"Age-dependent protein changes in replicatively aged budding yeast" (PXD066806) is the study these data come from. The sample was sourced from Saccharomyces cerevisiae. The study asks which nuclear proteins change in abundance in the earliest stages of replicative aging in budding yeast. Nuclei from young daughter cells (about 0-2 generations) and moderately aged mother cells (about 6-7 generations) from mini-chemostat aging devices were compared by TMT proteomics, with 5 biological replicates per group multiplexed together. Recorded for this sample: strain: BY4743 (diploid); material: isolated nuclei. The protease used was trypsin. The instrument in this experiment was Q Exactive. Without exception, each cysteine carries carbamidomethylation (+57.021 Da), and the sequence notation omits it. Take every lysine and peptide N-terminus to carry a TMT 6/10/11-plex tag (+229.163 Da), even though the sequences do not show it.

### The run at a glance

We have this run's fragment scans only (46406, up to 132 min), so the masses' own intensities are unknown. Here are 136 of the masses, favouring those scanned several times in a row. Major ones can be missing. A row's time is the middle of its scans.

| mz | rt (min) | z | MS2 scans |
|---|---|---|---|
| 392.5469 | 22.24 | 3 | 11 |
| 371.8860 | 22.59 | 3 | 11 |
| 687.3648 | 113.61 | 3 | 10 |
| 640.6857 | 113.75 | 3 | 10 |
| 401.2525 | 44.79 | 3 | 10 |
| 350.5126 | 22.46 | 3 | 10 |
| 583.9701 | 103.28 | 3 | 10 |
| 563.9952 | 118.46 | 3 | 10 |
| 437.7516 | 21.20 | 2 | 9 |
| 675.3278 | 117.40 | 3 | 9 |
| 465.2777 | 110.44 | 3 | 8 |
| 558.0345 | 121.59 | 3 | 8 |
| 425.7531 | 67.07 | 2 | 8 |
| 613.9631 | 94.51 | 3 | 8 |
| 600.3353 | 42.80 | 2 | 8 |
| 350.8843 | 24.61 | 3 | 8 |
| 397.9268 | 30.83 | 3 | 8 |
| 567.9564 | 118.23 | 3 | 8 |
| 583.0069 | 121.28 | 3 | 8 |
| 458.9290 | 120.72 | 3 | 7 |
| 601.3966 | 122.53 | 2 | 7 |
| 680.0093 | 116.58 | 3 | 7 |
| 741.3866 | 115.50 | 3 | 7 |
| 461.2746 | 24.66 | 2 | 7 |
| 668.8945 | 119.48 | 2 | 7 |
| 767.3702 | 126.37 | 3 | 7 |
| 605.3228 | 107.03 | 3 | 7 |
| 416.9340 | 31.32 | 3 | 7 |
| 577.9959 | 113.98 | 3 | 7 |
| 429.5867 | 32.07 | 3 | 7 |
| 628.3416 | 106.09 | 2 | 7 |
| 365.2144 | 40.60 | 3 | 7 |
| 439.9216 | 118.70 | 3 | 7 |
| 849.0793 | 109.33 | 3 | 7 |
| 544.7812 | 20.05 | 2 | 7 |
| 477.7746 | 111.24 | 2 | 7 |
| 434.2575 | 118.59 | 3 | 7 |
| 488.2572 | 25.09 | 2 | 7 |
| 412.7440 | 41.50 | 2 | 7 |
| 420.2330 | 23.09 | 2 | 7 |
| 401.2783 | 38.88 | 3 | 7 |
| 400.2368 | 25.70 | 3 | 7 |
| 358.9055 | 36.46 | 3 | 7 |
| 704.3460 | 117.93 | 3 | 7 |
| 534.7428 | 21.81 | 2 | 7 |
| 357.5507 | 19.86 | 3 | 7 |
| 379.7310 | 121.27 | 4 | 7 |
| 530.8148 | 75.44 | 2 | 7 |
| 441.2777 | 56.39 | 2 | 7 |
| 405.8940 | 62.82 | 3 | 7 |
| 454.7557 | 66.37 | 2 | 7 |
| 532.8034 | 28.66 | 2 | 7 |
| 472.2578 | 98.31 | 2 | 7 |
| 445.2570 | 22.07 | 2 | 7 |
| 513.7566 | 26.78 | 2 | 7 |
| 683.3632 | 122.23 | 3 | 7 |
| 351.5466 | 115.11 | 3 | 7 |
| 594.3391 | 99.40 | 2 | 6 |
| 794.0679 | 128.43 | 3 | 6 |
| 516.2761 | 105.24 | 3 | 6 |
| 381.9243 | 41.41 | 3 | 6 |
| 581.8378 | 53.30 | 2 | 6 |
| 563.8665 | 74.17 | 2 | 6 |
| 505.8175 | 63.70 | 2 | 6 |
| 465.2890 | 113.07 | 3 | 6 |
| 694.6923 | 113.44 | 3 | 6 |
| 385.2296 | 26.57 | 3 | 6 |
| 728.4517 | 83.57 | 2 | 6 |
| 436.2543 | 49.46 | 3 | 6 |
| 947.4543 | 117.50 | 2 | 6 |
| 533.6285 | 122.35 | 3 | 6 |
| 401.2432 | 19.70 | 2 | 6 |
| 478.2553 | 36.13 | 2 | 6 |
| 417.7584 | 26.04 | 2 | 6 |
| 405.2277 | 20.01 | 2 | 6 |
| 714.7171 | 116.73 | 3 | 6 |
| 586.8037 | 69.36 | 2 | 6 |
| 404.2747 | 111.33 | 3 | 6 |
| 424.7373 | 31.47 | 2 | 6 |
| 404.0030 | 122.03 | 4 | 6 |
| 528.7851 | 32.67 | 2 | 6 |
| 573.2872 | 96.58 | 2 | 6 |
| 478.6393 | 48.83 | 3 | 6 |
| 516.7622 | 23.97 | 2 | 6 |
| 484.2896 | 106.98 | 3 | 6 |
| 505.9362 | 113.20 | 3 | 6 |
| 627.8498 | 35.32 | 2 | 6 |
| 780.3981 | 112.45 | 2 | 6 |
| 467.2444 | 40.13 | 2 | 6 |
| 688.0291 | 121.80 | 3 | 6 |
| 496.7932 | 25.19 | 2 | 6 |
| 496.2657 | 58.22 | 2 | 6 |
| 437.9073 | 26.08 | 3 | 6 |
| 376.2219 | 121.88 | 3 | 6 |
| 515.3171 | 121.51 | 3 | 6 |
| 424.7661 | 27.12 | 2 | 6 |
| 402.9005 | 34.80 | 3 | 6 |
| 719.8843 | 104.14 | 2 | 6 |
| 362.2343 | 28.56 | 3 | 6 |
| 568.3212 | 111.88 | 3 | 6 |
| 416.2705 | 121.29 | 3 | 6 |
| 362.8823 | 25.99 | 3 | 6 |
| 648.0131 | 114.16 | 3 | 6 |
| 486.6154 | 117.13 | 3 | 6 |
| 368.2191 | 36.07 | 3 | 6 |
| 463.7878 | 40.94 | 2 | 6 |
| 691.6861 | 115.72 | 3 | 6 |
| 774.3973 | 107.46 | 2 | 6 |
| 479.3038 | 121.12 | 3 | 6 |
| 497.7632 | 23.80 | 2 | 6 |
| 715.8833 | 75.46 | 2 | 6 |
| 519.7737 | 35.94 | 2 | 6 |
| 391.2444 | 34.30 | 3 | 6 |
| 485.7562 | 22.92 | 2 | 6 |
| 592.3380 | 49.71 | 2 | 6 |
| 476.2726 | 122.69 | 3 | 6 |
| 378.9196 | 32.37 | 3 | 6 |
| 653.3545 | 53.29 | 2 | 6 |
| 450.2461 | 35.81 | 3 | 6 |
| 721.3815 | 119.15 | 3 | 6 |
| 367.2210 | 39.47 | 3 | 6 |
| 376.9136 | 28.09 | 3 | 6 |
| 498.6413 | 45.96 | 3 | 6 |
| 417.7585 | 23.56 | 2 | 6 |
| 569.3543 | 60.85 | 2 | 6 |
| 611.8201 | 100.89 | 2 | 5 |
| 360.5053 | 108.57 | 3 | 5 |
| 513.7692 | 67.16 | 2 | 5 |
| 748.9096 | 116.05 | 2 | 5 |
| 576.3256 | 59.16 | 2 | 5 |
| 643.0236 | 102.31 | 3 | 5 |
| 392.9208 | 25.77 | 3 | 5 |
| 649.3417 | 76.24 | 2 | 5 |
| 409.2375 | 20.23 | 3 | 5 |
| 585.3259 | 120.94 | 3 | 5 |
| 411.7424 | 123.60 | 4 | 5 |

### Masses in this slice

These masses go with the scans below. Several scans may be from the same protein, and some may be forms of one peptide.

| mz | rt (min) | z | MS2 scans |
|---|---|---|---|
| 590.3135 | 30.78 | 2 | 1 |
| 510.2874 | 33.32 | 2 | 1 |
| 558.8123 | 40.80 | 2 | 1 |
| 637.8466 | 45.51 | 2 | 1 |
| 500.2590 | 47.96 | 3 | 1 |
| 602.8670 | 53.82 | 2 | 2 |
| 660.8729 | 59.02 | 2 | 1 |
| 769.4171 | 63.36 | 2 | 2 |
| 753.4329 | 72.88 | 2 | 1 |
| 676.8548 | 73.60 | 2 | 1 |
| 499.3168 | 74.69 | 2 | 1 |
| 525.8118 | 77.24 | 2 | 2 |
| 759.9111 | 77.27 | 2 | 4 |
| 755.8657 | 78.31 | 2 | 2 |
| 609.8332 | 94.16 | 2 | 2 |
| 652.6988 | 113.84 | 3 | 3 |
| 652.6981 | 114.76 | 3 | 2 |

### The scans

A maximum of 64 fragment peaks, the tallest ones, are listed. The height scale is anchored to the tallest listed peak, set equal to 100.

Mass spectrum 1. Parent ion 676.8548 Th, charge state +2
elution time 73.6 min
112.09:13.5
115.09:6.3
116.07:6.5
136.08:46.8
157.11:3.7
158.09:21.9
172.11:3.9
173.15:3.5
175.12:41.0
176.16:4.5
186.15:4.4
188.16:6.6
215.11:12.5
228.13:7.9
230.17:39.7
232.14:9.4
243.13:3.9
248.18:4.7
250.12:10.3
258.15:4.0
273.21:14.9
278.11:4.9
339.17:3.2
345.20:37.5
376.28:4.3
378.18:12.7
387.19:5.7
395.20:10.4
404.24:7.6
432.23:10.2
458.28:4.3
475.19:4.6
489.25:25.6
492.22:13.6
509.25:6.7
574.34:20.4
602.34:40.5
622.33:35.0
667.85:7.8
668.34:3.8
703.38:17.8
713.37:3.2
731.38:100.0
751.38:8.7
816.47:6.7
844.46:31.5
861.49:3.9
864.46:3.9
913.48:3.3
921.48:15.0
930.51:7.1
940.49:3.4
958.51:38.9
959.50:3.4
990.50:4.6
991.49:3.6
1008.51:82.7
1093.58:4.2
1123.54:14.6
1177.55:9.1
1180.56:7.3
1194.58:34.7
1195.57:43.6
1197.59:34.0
First choice: DSGLELNYGR
Conf.: 0.99
Source protein: ABC transporter ATP-binding protein ARB1 (ARB1, P40024)
Peaks accounted for:
m/z 112.09: immonium R-NH3
m/z 136.08: immonium Y
m/z 157.11: y1-H2O
m/z 158.09: y1-NH3
m/z 175.12: y1
m/z 215.11: y2-NH3
m/z 228.13: LN internal
m/z 230.17: tag ion
m/z 232.14: y2
m/z 243.13: LE internal
m/z 250.12: NY-CO internal
m/z 258.15: SGL internal
m/z 278.11: NY internal
m/z 345.20: b1
m/z 378.18: y3-NH3
m/z 387.19: SGLE internal
m/z 395.20: y3
m/z 404.24: a2
m/z 432.23: b2
m/z 489.25: b3
m/z 492.22: y4-NH3
m/z 509.25: y4
m/z 574.34: a4
m/z 602.34: b4
m/z 622.33: y5
m/z 667.85: precursor-H2O²⁺
m/z 668.34: precursor-NH3²⁺
m/z 703.38: a5
m/z 713.37: b5-H2O
m/z 731.38: b5
m/z 751.38: y6
m/z 816.47: a6
m/z 844.46: b6
m/z 864.46: y7
m/z 921.48: y8
m/z 930.51: a7
m/z 940.49: b7-H2O
m/z 958.51: b7
m/z 990.50: y9-H2O
m/z 991.49: y9-NH3
m/z 1008.51: y9

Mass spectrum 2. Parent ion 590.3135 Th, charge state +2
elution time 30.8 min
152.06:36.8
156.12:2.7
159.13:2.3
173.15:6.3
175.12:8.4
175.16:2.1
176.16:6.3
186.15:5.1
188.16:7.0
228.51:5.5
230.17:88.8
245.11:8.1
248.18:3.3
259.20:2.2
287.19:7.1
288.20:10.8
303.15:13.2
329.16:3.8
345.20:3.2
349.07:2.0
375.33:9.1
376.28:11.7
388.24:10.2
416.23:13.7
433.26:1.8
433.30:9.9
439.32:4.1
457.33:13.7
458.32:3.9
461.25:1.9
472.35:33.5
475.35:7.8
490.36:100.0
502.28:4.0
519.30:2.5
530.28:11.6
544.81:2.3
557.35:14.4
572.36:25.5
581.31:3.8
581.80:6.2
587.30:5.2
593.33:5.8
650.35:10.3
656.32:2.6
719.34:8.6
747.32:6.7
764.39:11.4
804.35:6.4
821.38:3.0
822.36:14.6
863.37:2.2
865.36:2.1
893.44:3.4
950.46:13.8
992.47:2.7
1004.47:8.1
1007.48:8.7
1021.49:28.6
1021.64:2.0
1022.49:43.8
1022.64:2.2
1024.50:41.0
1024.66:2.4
First choice: GENGCGK
Conf.: 0.99
Source protein: ABC transporter ATP-binding protein ARB1 (ARB1, P40024)
Peaks accounted for:
m/z 230.17: tag ion
m/z 259.20: a1
m/z 287.19: b1
m/z 376.28: y1
m/z 388.24: a2
m/z 416.23: b2
m/z 433.30: y2
m/z 502.28: a3
m/z 530.28: b3
m/z 581.31: precursor-H2O²⁺
m/z 581.80: precursor-NH3²⁺
m/z 587.30: b4
m/z 593.33: y3
m/z 650.35: y4
m/z 764.39: y5
m/z 804.35: b6
m/z 893.44: y6

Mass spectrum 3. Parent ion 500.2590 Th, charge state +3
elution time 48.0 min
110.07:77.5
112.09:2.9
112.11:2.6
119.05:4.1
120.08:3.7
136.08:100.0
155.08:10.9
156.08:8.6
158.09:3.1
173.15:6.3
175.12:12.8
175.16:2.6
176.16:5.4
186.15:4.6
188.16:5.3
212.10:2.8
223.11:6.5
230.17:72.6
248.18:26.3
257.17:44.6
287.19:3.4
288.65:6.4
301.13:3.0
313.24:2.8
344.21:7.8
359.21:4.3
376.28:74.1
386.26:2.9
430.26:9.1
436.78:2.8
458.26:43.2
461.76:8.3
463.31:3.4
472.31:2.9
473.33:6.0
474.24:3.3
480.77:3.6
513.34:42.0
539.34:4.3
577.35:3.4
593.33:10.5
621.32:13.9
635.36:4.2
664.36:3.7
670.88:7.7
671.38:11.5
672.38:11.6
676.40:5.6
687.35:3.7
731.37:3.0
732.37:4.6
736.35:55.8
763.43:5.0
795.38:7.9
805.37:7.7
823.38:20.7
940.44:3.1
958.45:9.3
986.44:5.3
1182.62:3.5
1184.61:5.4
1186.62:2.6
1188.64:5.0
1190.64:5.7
First choice: GGNYDSYHK
Conf.: 0.99
Source protein: ABC transporter ATP-binding protein ARB1 (ARB1, P40024)
Peaks accounted for:
m/z 110.07: immonium H
m/z 136.08: immonium Y
m/z 230.17: tag ion
m/z 257.17: y2²⁺
m/z 287.19: b1
m/z 301.13: YH internal
m/z 344.21: b2
m/z 376.28: y1
m/z 430.26: a3
m/z 458.26: b3
m/z 513.34: y2
m/z 593.33: a4
m/z 621.32: b4
m/z 676.40: y3
m/z 736.35: b5
m/z 763.43: y4
m/z 795.38: a6
m/z 805.37: b6-H2O
m/z 823.38: b6
m/z 958.45: a7
m/z 986.44: b7

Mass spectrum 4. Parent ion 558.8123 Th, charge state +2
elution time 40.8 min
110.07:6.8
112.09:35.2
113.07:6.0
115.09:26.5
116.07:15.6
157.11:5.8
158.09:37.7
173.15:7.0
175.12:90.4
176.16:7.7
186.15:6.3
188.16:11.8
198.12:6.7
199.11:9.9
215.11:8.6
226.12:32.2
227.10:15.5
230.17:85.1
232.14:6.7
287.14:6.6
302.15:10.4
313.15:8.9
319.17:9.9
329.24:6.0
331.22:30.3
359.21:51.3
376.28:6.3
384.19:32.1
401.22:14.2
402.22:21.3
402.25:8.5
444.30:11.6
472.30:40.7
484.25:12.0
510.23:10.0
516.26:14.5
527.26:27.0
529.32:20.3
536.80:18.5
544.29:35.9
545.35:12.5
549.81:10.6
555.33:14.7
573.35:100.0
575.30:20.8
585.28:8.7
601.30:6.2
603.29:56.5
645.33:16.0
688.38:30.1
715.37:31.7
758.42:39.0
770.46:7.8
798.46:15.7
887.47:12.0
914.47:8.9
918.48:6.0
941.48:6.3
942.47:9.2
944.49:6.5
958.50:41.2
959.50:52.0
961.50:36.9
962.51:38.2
First choice: ELTPQSGR
Conf.: 0.99
Source protein: ABC transporter ATP-binding protein ARB1 (ARB1, P40024)
Peaks accounted for:
m/z 112.09: immonium R-NH3
m/z 157.11: y1-H2O
m/z 158.09: y1-NH3
m/z 175.12: y1
m/z 198.12: PQ-CO internal
m/z 199.11: TP internal
m/z 215.11: y2-NH3
m/z 226.12: PQ internal
m/z 230.17: tag ion
m/z 232.14: y2
m/z 302.15: y3-NH3
m/z 313.15: PQS internal
m/z 319.17: y3
m/z 331.22: a1
m/z 359.21: b1
m/z 444.30: a2
m/z 472.30: b2
m/z 527.26: y5-NH3
m/z 544.29: y5
m/z 545.35: a3
m/z 549.81: precursor-H2O²⁺
m/z 555.33: b3-H2O
m/z 573.35: b3
m/z 645.33: y6
m/z 758.42: y7
m/z 770.46: a5
m/z 798.46: b5

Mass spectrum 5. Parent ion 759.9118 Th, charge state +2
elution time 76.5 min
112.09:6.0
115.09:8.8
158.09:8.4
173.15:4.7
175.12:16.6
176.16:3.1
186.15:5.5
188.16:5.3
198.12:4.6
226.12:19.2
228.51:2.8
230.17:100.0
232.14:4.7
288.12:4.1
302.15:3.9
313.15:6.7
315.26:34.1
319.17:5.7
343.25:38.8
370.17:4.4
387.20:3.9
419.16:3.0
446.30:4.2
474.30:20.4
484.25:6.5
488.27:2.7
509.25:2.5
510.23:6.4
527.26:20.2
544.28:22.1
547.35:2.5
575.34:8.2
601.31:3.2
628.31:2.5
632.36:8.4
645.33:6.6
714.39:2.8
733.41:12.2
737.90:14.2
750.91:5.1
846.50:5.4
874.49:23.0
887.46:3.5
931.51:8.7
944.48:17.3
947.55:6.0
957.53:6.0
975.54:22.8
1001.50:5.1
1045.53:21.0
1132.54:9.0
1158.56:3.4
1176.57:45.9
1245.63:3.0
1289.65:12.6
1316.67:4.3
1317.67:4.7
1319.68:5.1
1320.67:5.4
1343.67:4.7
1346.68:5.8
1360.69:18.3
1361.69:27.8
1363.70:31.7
Compared with scan 4, the neutral mass is about 402.20 Da heavier. Recurring here: that scan's y1, y2, y3, y5 and y6. Shifted by that mass: that scan's b2 to 874.49 (b6 here), b3 to 975.54 (b7 here).
First choice: IMTGELTPQSGR
Conf.: 0.99
Source protein: ABC transporter ATP-binding protein ARB1 (ARB1, P40024)
Peaks accounted for:
m/z 112.09: immonium R-NH3
m/z 158.09: y1-NH3
m/z 175.12: y1
m/z 198.12: PQ-CO internal
m/z 226.12: PQ internal
m/z 230.17: tag ion
m/z 232.14: y2
m/z 288.12: TGE internal
m/z 302.15: y3-NH3
m/z 313.15: PQS internal
m/z 315.26: a1
m/z 319.17: y3
m/z 343.25: b1
m/z 370.17: PQSG internal
m/z 419.16: MTGE internal
m/z 446.30: a2
m/z 474.30: b2
m/z 527.26: y5-NH3
m/z 544.28: y5
m/z 547.35: a3
m/z 575.34: b3
m/z 628.31: y6-NH3
m/z 632.36: b4
m/z 645.33: y6
m/z 750.91: precursor-H2O²⁺
m/z 846.50: a6
m/z 874.49: b6
m/z 887.46: y8
m/z 944.48: y9
m/z 947.55: a7
m/z 957.53: b7-H2O
m/z 975.54: b7
m/z 1045.53: y10
m/z 1158.56: y11-H2O
m/z 1176.57: y11

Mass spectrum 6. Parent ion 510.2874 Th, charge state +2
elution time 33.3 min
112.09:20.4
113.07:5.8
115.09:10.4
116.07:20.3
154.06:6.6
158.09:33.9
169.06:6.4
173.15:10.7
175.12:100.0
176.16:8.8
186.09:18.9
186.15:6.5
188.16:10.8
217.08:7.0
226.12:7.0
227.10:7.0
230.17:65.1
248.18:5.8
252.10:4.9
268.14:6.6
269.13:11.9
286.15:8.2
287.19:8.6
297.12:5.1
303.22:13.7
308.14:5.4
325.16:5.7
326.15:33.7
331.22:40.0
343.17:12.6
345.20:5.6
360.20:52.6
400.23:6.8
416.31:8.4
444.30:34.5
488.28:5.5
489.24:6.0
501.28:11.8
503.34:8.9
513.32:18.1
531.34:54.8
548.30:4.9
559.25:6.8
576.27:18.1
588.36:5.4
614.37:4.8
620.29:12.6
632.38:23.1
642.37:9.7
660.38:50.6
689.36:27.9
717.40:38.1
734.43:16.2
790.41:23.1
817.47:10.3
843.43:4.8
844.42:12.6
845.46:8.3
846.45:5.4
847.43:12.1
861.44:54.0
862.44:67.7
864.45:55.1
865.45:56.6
First choice: TLSEGQR
Conf.: 0.99
Source protein: ABC transporter ATP-binding protein ARB1 (ARB1, P40024)
Peaks accounted for:
m/z 112.09: immonium R-NH3
m/z 158.09: y1-NH3
m/z 175.12: y1
m/z 186.09: GQ internal
m/z 217.08: SE internal
m/z 230.17: tag ion
m/z 286.15: y2-NH3
m/z 303.22: a1
m/z 331.22: b1
m/z 343.17: y3-NH3
m/z 360.20: y3
m/z 416.31: a2
m/z 444.30: b2
m/z 489.24: y4
m/z 501.28: precursor-H2O²⁺
m/z 503.34: a3
m/z 513.32: b3-H2O
m/z 531.34: b3
m/z 559.25: y5-NH3
m/z 576.27: y5
m/z 632.38: a4
m/z 642.37: b4-H2O
m/z 660.38: b4
m/z 689.36: y6
m/z 717.40: b5
m/z 817.47: a6
m/z 845.46: b6

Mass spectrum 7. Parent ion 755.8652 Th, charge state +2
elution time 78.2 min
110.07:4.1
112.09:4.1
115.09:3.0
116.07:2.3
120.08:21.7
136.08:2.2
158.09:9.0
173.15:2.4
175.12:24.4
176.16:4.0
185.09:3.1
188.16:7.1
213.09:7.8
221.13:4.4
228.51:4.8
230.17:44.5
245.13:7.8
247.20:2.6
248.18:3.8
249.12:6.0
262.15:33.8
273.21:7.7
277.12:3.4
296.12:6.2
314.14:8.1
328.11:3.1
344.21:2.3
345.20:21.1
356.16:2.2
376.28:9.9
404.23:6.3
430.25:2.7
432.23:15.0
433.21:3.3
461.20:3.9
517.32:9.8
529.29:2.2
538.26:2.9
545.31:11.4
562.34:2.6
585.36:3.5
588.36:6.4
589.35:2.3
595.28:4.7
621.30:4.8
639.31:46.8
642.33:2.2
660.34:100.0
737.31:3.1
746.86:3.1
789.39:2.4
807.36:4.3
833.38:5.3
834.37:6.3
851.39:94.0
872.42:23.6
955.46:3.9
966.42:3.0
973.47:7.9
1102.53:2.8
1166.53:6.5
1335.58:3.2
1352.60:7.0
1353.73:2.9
First choice: DSLDPDTFESR
Conf.: 0.99
Source protein: ABC transporter ATP-binding protein ARB1 (ARB1, P40024)
Peaks accounted for:
m/z 112.09: immonium R-NH3
m/z 120.08: immonium F
m/z 158.09: y1-NH3
m/z 175.12: y1
m/z 185.09: DP-CO internal
m/z 213.09: DP internal
m/z 221.13: TF-CO internal
m/z 230.17: tag ion
m/z 245.13: y2-NH3
m/z 249.12: TF internal
m/z 262.15: y2
m/z 277.12: FE internal
m/z 296.12: PDT-H2O internal
m/z 314.14: PDT internal
m/z 328.11: DPD internal
m/z 345.20: b1
m/z 404.23: a2
m/z 432.23: b2
m/z 461.20: PDTF internal
m/z 517.32: a3
m/z 538.26: y4
m/z 545.31: b3
m/z 621.30: y5-H2O
m/z 639.31: y5
m/z 642.33: b4-H2O
m/z 660.34: b4
m/z 737.31: y6-NH3
m/z 746.86: precursor-H2O²⁺
m/z 833.38: y7-H2O
m/z 834.37: y7-NH3
m/z 851.39: y7
m/z 872.42: b6
m/z 955.46: b7-H2O
m/z 966.42: y8
m/z 973.47: b7
m/z 1102.53: b8-H2O
m/z 1166.53: y10

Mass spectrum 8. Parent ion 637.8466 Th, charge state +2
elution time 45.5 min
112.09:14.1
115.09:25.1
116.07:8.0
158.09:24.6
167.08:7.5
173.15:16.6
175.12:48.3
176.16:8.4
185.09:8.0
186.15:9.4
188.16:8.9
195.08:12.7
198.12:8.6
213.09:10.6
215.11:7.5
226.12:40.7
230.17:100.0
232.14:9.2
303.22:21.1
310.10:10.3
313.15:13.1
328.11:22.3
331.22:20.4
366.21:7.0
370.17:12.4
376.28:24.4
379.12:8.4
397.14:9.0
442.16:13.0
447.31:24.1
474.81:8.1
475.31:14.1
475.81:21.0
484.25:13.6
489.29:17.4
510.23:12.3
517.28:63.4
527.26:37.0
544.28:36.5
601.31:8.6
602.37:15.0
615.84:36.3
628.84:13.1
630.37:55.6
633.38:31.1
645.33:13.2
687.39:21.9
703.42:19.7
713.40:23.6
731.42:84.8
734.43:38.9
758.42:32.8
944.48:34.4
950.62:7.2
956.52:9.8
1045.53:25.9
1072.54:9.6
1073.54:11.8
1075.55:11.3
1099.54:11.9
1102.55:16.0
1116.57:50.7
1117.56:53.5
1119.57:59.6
Relative to scan 4, this peptide measures about 158.07 Da heavier. The peaks in common include scan 4's y1, y2, y5, y6 and y7. Moved by the same mass: scan 4's b1 to 517.28 (b3 here), b2 to 630.37 (b4 here), b3 to 731.42 (b5 here), b5 to 956.52 (b7 here).
First choice: TGELTPQSGR
Conf.: 0.99
Source protein: ABC transporter ATP-binding protein ARB1 (ARB1, P40024)
Peaks accounted for:
m/z 112.09: immonium R-NH3
m/z 158.09: y1-NH3
m/z 175.12: y1
m/z 215.11: y2-NH3
m/z 230.17: tag ion
m/z 232.14: y2
m/z 303.22: a1
m/z 313.15: PQS internal
m/z 331.22: b1
m/z 370.17: PQSG internal
m/z 489.29: a3
m/z 517.28: b3
m/z 527.26: y5-NH3
m/z 544.28: y5
m/z 602.37: a4
m/z 628.84: precursor-H2O²⁺
m/z 630.37: b4
m/z 645.33: y6
m/z 703.42: a5
m/z 713.40: b5-H2O
m/z 731.42: b5
m/z 758.42: y7
m/z 944.48: y9
m/z 956.52: b7

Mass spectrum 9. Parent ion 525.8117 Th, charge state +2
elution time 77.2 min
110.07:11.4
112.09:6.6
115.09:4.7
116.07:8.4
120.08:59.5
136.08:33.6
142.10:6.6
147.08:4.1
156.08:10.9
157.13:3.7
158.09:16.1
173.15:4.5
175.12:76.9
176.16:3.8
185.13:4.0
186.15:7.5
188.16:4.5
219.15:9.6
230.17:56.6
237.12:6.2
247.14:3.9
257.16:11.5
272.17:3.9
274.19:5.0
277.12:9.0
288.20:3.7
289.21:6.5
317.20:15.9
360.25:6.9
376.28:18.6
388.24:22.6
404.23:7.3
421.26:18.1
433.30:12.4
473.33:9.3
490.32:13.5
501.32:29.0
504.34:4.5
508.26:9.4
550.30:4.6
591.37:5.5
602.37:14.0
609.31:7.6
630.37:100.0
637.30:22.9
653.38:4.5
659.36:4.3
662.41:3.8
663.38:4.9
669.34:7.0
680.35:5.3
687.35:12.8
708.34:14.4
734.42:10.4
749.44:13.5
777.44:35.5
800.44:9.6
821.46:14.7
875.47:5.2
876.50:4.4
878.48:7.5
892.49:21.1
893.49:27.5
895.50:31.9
First choice: SALEFVR
Conf.: 0.99
Source protein: ABC transporter ATP-binding protein ARB1 (ARB1, P40024)
Peaks accounted for:
m/z 112.09: immonium R-NH3
m/z 120.08: immonium F
m/z 157.13: AL-CO internal
m/z 158.09: y1-NH3
m/z 175.12: y1
m/z 185.13: AL internal
m/z 219.15: FV-CO internal
m/z 230.17: tag ion
m/z 247.14: FV internal
m/z 257.16: y2-NH3
m/z 274.19: y2
m/z 277.12: EF internal
m/z 289.21: a1
m/z 317.20: b1
m/z 360.25: a2
m/z 388.24: b2
m/z 404.23: y3-NH3
m/z 421.26: y3
m/z 473.33: a3
m/z 501.32: b3
m/z 550.30: y4
m/z 602.37: a4
m/z 630.37: b4
m/z 663.38: y5
m/z 734.42: y6
m/z 749.44: a5
m/z 777.44: b5
m/z 876.50: b6

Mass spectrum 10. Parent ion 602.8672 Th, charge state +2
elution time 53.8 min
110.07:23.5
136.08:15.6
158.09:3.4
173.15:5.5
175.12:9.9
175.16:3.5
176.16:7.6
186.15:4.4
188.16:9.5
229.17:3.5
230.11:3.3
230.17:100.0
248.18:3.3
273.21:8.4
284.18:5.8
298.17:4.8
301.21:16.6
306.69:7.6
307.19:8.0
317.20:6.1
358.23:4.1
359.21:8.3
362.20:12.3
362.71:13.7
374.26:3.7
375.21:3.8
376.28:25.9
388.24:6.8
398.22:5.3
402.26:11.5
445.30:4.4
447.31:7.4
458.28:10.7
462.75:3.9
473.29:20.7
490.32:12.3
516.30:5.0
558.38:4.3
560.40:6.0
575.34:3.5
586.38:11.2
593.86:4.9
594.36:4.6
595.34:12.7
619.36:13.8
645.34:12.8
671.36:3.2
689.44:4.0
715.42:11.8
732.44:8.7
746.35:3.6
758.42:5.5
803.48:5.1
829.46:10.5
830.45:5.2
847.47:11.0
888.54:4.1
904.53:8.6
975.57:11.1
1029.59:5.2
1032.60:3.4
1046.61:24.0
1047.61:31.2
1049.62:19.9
First choice: SAQELAK
Conf.: 0.80
Could also be: other - 0.20
Source protein: Ypt/Rab-type GTPase YPT7 (YPT7, P32939), if the peptide is right
Peaks accounted for:
m/z 230.17: tag ion
m/z 317.20: b1
m/z 376.28: y1
m/z 388.24: b2
m/z 447.31: y2
m/z 516.30: b3
m/z 560.40: y3
m/z 593.86: precursor-H2O²⁺
m/z 594.36: precursor-NH3²⁺
m/z 645.34: b4
m/z 689.44: y4
m/z 758.42: b5
m/z 829.46: b6
m/z 888.54: y6

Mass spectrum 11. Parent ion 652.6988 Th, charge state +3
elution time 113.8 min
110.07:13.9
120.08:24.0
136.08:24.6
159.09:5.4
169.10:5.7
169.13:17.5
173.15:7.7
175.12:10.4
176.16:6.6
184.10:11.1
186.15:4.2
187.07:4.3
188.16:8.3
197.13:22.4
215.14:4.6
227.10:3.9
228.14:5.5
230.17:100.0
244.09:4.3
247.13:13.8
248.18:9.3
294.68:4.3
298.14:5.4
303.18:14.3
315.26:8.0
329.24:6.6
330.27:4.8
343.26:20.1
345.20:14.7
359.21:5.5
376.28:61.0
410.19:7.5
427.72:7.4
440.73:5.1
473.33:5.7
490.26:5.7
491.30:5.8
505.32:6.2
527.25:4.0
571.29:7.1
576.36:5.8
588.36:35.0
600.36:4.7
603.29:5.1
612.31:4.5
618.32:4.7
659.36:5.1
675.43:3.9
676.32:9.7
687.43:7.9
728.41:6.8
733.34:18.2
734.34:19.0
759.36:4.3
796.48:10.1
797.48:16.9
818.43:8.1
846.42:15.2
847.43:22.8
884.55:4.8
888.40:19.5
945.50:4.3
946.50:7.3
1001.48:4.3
First choice: MEADGLVQPVVPDK
Conf.: 0.99
Source protein: ABC transporter ATP-binding protein ARB1 (ARB1, P40024)
Peaks accounted for:
m/z 230.17: tag ion
m/z 244.09: ADG internal
m/z 294.68: y3²⁺
m/z 376.28: y1
m/z 490.26: b2
m/z 491.30: y2
m/z 588.36: y3
m/z 676.32: b4
m/z 687.43: y4
m/z 733.34: b5
m/z 818.43: a6
m/z 846.42: b6
m/z 945.50: b7

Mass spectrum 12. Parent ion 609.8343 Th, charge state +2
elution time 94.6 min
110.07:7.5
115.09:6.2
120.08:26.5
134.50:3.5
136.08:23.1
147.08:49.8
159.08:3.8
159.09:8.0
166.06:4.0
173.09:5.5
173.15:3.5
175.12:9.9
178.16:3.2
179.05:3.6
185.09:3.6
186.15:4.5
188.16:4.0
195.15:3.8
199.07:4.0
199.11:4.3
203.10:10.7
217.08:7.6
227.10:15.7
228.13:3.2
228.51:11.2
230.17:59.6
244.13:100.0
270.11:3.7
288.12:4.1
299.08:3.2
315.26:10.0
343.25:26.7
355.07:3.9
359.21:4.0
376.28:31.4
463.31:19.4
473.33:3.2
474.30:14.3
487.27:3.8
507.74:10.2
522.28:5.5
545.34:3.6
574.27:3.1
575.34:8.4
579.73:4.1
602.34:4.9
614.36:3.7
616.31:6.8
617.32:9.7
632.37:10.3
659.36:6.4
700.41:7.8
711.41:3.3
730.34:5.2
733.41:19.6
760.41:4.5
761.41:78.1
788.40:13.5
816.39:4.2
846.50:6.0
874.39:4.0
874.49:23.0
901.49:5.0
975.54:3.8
Against scan 5, the neutral mass is about 300.15 Da lighter. Shared peaks include scan 5's b1, b2, b3, b4, b6 and b7. Moved by the same mass: that scan's y5 to 244.13 (y2 here).
First choice: IMTGELTPQ
Conf.: 0.99
Source protein: ABC transporter ATP-binding protein ARB1 (ARB1, P40024)
Peaks accounted for:
m/z 147.08: y1
m/z 159.08: TG internal
m/z 199.11: TP internal
m/z 227.10: y2-NH3
m/z 230.17: tag ion
m/z 244.13: y2
m/z 270.11: TGE-H2O internal
m/z 288.12: TGE internal
m/z 315.26: a1
m/z 343.25: b1
m/z 474.30: b2
m/z 575.34: b3
m/z 614.36: b4-H2O
m/z 632.37: b4
m/z 733.41: a5
m/z 761.41: b5
m/z 846.50: a6
m/z 874.49: b6
m/z 975.54: b7

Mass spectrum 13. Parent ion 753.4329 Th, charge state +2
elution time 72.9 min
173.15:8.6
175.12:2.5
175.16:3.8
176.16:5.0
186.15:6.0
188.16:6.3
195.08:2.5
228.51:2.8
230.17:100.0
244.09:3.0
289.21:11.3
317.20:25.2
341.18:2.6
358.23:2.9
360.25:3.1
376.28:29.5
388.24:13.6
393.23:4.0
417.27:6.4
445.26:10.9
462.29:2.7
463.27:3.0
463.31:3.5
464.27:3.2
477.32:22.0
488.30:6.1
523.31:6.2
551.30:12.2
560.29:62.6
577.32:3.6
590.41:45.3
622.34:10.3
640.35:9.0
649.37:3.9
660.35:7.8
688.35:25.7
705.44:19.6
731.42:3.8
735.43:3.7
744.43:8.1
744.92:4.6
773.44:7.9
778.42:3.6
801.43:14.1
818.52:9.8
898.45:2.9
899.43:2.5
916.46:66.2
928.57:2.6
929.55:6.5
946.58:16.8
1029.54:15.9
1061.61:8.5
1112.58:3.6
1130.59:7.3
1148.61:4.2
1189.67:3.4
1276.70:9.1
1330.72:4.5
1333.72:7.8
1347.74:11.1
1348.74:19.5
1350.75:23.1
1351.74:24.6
First choice: SQDQLDLTK
Conf.: 0.99
Source protein: ABC transporter ATP-binding protein ARB1 (ARB1, P40024)
Peaks accounted for:
m/z 230.17: tag ion
m/z 244.09: QD internal
m/z 289.21: a1
m/z 317.20: b1
m/z 376.28: y1
m/z 417.27: a2
m/z 445.26: b2
m/z 477.32: y2
m/z 560.29: b3
m/z 590.41: y3
m/z 660.35: a4
m/z 688.35: b4
m/z 705.44: y4
m/z 744.43: precursor-H2O²⁺
m/z 744.92: precursor-NH3²⁺
m/z 773.44: a5
m/z 801.43: b5
m/z 818.52: y5
m/z 898.45: b6-H2O
m/z 899.43: b6-NH3
m/z 916.46: b6
m/z 928.57: y6-H2O
m/z 929.55: y6-NH3
m/z 946.58: y6
m/z 1029.54: b7
m/z 1061.61: y7
m/z 1112.58: b8-H2O
m/z 1130.59: b8
m/z 1189.67: y8

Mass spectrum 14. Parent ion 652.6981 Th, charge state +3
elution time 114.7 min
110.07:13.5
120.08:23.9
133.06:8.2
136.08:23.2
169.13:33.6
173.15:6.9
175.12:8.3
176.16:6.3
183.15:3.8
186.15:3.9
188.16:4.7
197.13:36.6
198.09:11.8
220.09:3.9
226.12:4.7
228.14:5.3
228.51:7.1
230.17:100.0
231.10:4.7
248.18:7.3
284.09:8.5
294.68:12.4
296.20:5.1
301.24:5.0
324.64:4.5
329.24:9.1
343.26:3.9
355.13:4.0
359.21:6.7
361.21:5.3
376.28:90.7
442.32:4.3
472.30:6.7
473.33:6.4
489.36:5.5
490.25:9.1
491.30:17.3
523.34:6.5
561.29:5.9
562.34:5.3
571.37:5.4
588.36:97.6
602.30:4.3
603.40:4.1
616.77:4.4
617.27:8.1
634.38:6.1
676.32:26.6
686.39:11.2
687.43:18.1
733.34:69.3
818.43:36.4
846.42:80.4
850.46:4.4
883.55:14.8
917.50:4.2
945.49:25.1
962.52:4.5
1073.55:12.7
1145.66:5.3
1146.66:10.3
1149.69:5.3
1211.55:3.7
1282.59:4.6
The same precursor as scan 11. The peaks in common include scan 11's b4, b5, b6, b7, y1, y2, y3 and y3²⁺.
First choice: MEADGLVQPVVPDK
Conf.: 0.99
Source protein: ABC transporter ATP-binding protein ARB1 (ARB1, P40024)
Peaks accounted for:
m/z 169.13: PV-CO internal
m/z 197.13: PV internal
m/z 226.12: QP internal
m/z 228.14: VQ internal
m/z 230.17: tag ion
m/z 294.68: y3²⁺
m/z 296.20: PVV internal
m/z 361.21: b1
m/z 376.28: y1
m/z 490.25: b2
m/z 491.30: y2
m/z 561.29: b3
m/z 588.36: y3
m/z 676.32: b4
m/z 733.34: b5
m/z 818.43: a6
m/z 846.42: b6
m/z 883.55: y6
m/z 917.50: a7
m/z 945.49: b7
m/z 1073.55: b8

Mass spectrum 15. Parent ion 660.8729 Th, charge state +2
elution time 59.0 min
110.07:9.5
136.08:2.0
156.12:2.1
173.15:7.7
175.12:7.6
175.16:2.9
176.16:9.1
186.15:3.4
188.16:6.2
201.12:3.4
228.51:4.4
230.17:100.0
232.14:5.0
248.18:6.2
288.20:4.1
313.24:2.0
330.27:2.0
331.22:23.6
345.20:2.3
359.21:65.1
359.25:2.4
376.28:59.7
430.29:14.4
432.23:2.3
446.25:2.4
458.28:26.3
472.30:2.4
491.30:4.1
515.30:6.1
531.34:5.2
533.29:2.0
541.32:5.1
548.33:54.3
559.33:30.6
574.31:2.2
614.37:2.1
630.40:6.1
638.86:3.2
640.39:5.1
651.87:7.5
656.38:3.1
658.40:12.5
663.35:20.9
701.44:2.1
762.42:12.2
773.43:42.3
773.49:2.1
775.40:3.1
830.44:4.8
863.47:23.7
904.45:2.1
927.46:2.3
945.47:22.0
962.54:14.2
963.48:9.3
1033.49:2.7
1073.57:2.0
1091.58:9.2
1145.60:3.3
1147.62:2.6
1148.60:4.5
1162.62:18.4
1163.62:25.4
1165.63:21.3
First choice: EVTVDGDK
Conf.: 0.99
Source protein: Ypt/Rab-type GTPase YPT7 (YPT7, P32939)
Peaks accounted for:
m/z 201.12: VT internal
m/z 230.17: tag ion
m/z 331.22: a1
m/z 359.21: b1
m/z 359.25: y1-NH3
m/z 376.28: y1
m/z 430.29: a2
m/z 432.23: y6²⁺
m/z 458.28: b2
m/z 491.30: y2
m/z 531.34: a3
m/z 541.32: b3-H2O
m/z 548.33: y3
m/z 559.33: b3
m/z 630.40: a4
m/z 640.39: b4-H2O
m/z 651.87: precursor-H2O²⁺
m/z 658.40: b4
m/z 663.35: y4
m/z 762.42: y5
m/z 773.43: b5
m/z 830.44: b6
m/z 863.47: y6
m/z 927.46: b7-H2O
m/z 945.47: b7
m/z 962.54: y7

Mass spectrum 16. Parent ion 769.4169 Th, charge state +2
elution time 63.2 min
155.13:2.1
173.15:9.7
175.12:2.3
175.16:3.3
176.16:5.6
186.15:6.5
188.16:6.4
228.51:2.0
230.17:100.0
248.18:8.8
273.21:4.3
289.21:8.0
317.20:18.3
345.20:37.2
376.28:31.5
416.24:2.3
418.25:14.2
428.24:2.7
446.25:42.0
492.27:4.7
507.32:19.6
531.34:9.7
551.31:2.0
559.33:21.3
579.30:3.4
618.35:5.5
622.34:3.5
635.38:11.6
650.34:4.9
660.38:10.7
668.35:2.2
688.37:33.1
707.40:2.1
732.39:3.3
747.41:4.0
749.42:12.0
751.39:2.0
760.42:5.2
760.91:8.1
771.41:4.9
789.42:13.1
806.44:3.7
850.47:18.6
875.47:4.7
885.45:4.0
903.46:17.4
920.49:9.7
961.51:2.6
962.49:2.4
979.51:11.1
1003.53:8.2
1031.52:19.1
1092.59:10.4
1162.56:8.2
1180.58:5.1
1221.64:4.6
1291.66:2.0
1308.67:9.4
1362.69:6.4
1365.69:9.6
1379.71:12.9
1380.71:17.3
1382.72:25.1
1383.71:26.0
First choice: SELETNQMK
Conf.: 0.99
Source protein: ABC transporter ATP-binding protein ARB1 (ARB1, P40024)
Peaks accounted for:
m/z 230.17: tag ion
m/z 289.21: a1
m/z 317.20: b1
m/z 376.28: y1
m/z 418.25: a2
m/z 428.24: b2-H2O
m/z 446.25: b2
m/z 507.32: y2
m/z 531.34: a3
m/z 559.33: b3
m/z 618.35: y3-NH3
m/z 635.38: y3
m/z 660.38: a4
m/z 688.37: b4
m/z 732.39: y4-NH3
m/z 749.42: y4
m/z 760.42: precursor-H2O²⁺
m/z 760.91: precursor-NH3²⁺
m/z 771.41: b5-H2O
m/z 789.42: b5
m/z 850.47: y5
m/z 875.47: a6
m/z 885.45: b6-H2O
m/z 903.46: b6
m/z 961.51: y6-H2O
m/z 979.51: y6
m/z 1003.53: a7
m/z 1031.52: b7
m/z 1092.59: y7
m/z 1162.56: b8
m/z 1221.64: y8

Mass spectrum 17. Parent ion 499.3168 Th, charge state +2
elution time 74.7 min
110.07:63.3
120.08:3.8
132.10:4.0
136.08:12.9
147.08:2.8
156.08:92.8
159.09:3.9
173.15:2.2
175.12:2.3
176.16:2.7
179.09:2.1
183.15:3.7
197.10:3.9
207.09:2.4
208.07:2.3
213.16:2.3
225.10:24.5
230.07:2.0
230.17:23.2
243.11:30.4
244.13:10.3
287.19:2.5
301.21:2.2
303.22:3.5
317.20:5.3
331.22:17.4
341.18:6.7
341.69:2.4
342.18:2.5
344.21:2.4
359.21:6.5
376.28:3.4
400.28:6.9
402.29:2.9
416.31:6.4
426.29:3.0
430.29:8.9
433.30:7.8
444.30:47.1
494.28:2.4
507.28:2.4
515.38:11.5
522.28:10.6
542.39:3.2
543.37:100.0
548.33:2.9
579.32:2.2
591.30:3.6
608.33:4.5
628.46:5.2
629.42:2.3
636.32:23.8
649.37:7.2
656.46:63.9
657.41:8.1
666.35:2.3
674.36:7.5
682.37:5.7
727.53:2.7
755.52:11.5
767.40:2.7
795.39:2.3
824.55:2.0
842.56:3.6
First choice: TLVLVSH
Conf.: 0.98
Source protein: ABC transporter ATP-binding protein ARB1 (ARB1, P40024)
Peaks accounted for:
m/z 110.07: immonium H
m/z 156.08: y1
m/z 213.16: LV internal
m/z 225.10: y2-H2O
m/z 230.17: tag ion
m/z 243.11: y2
m/z 303.22: a1
m/z 331.22: b1
m/z 342.18: y3
m/z 416.31: a2
m/z 426.29: b2-H2O
m/z 444.30: b2
m/z 515.38: a3
m/z 543.37: b3
m/z 628.46: a4
m/z 656.46: b4
m/z 727.53: a5
m/z 755.52: b5
m/z 824.55: b6-H2O
m/z 842.56: b6

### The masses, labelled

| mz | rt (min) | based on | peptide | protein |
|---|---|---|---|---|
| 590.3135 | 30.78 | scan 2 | GENGCGK | ARB1 |
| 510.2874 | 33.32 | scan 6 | TLSEGQR | ARB1 |
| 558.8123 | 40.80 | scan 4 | ELTPQSGR | ARB1 |
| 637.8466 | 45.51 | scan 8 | TGELTPQSGR | ARB1 |
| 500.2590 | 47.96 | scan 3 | GGNYDSYHK | ARB1 |
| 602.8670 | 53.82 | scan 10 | SAQELAK (uncertain) | YPT7, if the peptide is right |
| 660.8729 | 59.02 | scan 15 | EVTVDGDK | YPT7 |
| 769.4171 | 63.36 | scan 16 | SELETNQMK | ARB1 |
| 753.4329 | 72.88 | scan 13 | SQDQLDLTK | ARB1 |
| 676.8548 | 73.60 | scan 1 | DSGLELNYGR | ARB1 |
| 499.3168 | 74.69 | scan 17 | TLVLVSH | ARB1 |
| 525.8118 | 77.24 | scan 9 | SALEFVR | ARB1 |
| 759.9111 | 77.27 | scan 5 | IMTGELTPQSGR | ARB1 |
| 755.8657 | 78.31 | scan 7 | DSLDPDTFESR | ARB1 |
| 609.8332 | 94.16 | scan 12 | IMTGELTPQ | ARB1 |
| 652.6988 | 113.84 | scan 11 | MEADGLVQPVVPDK | ARB1 |
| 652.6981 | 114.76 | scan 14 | MEADGLVQPVVPDK | ARB1 |

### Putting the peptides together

- Scans 1, 2, 3, 4, 5, 6, 7, 8, 9, 11, 12, 13, 14, 16 and 17: 14 peptides of ABC transporter ATP-binding protein ARB1 (ARB1, P40024). These scans cover residues 99-108, 114-120, 195-205, 275-281, 305-313, 316-324, 363-376, 440-451, 467-482 and 515-521 of its 610 residues.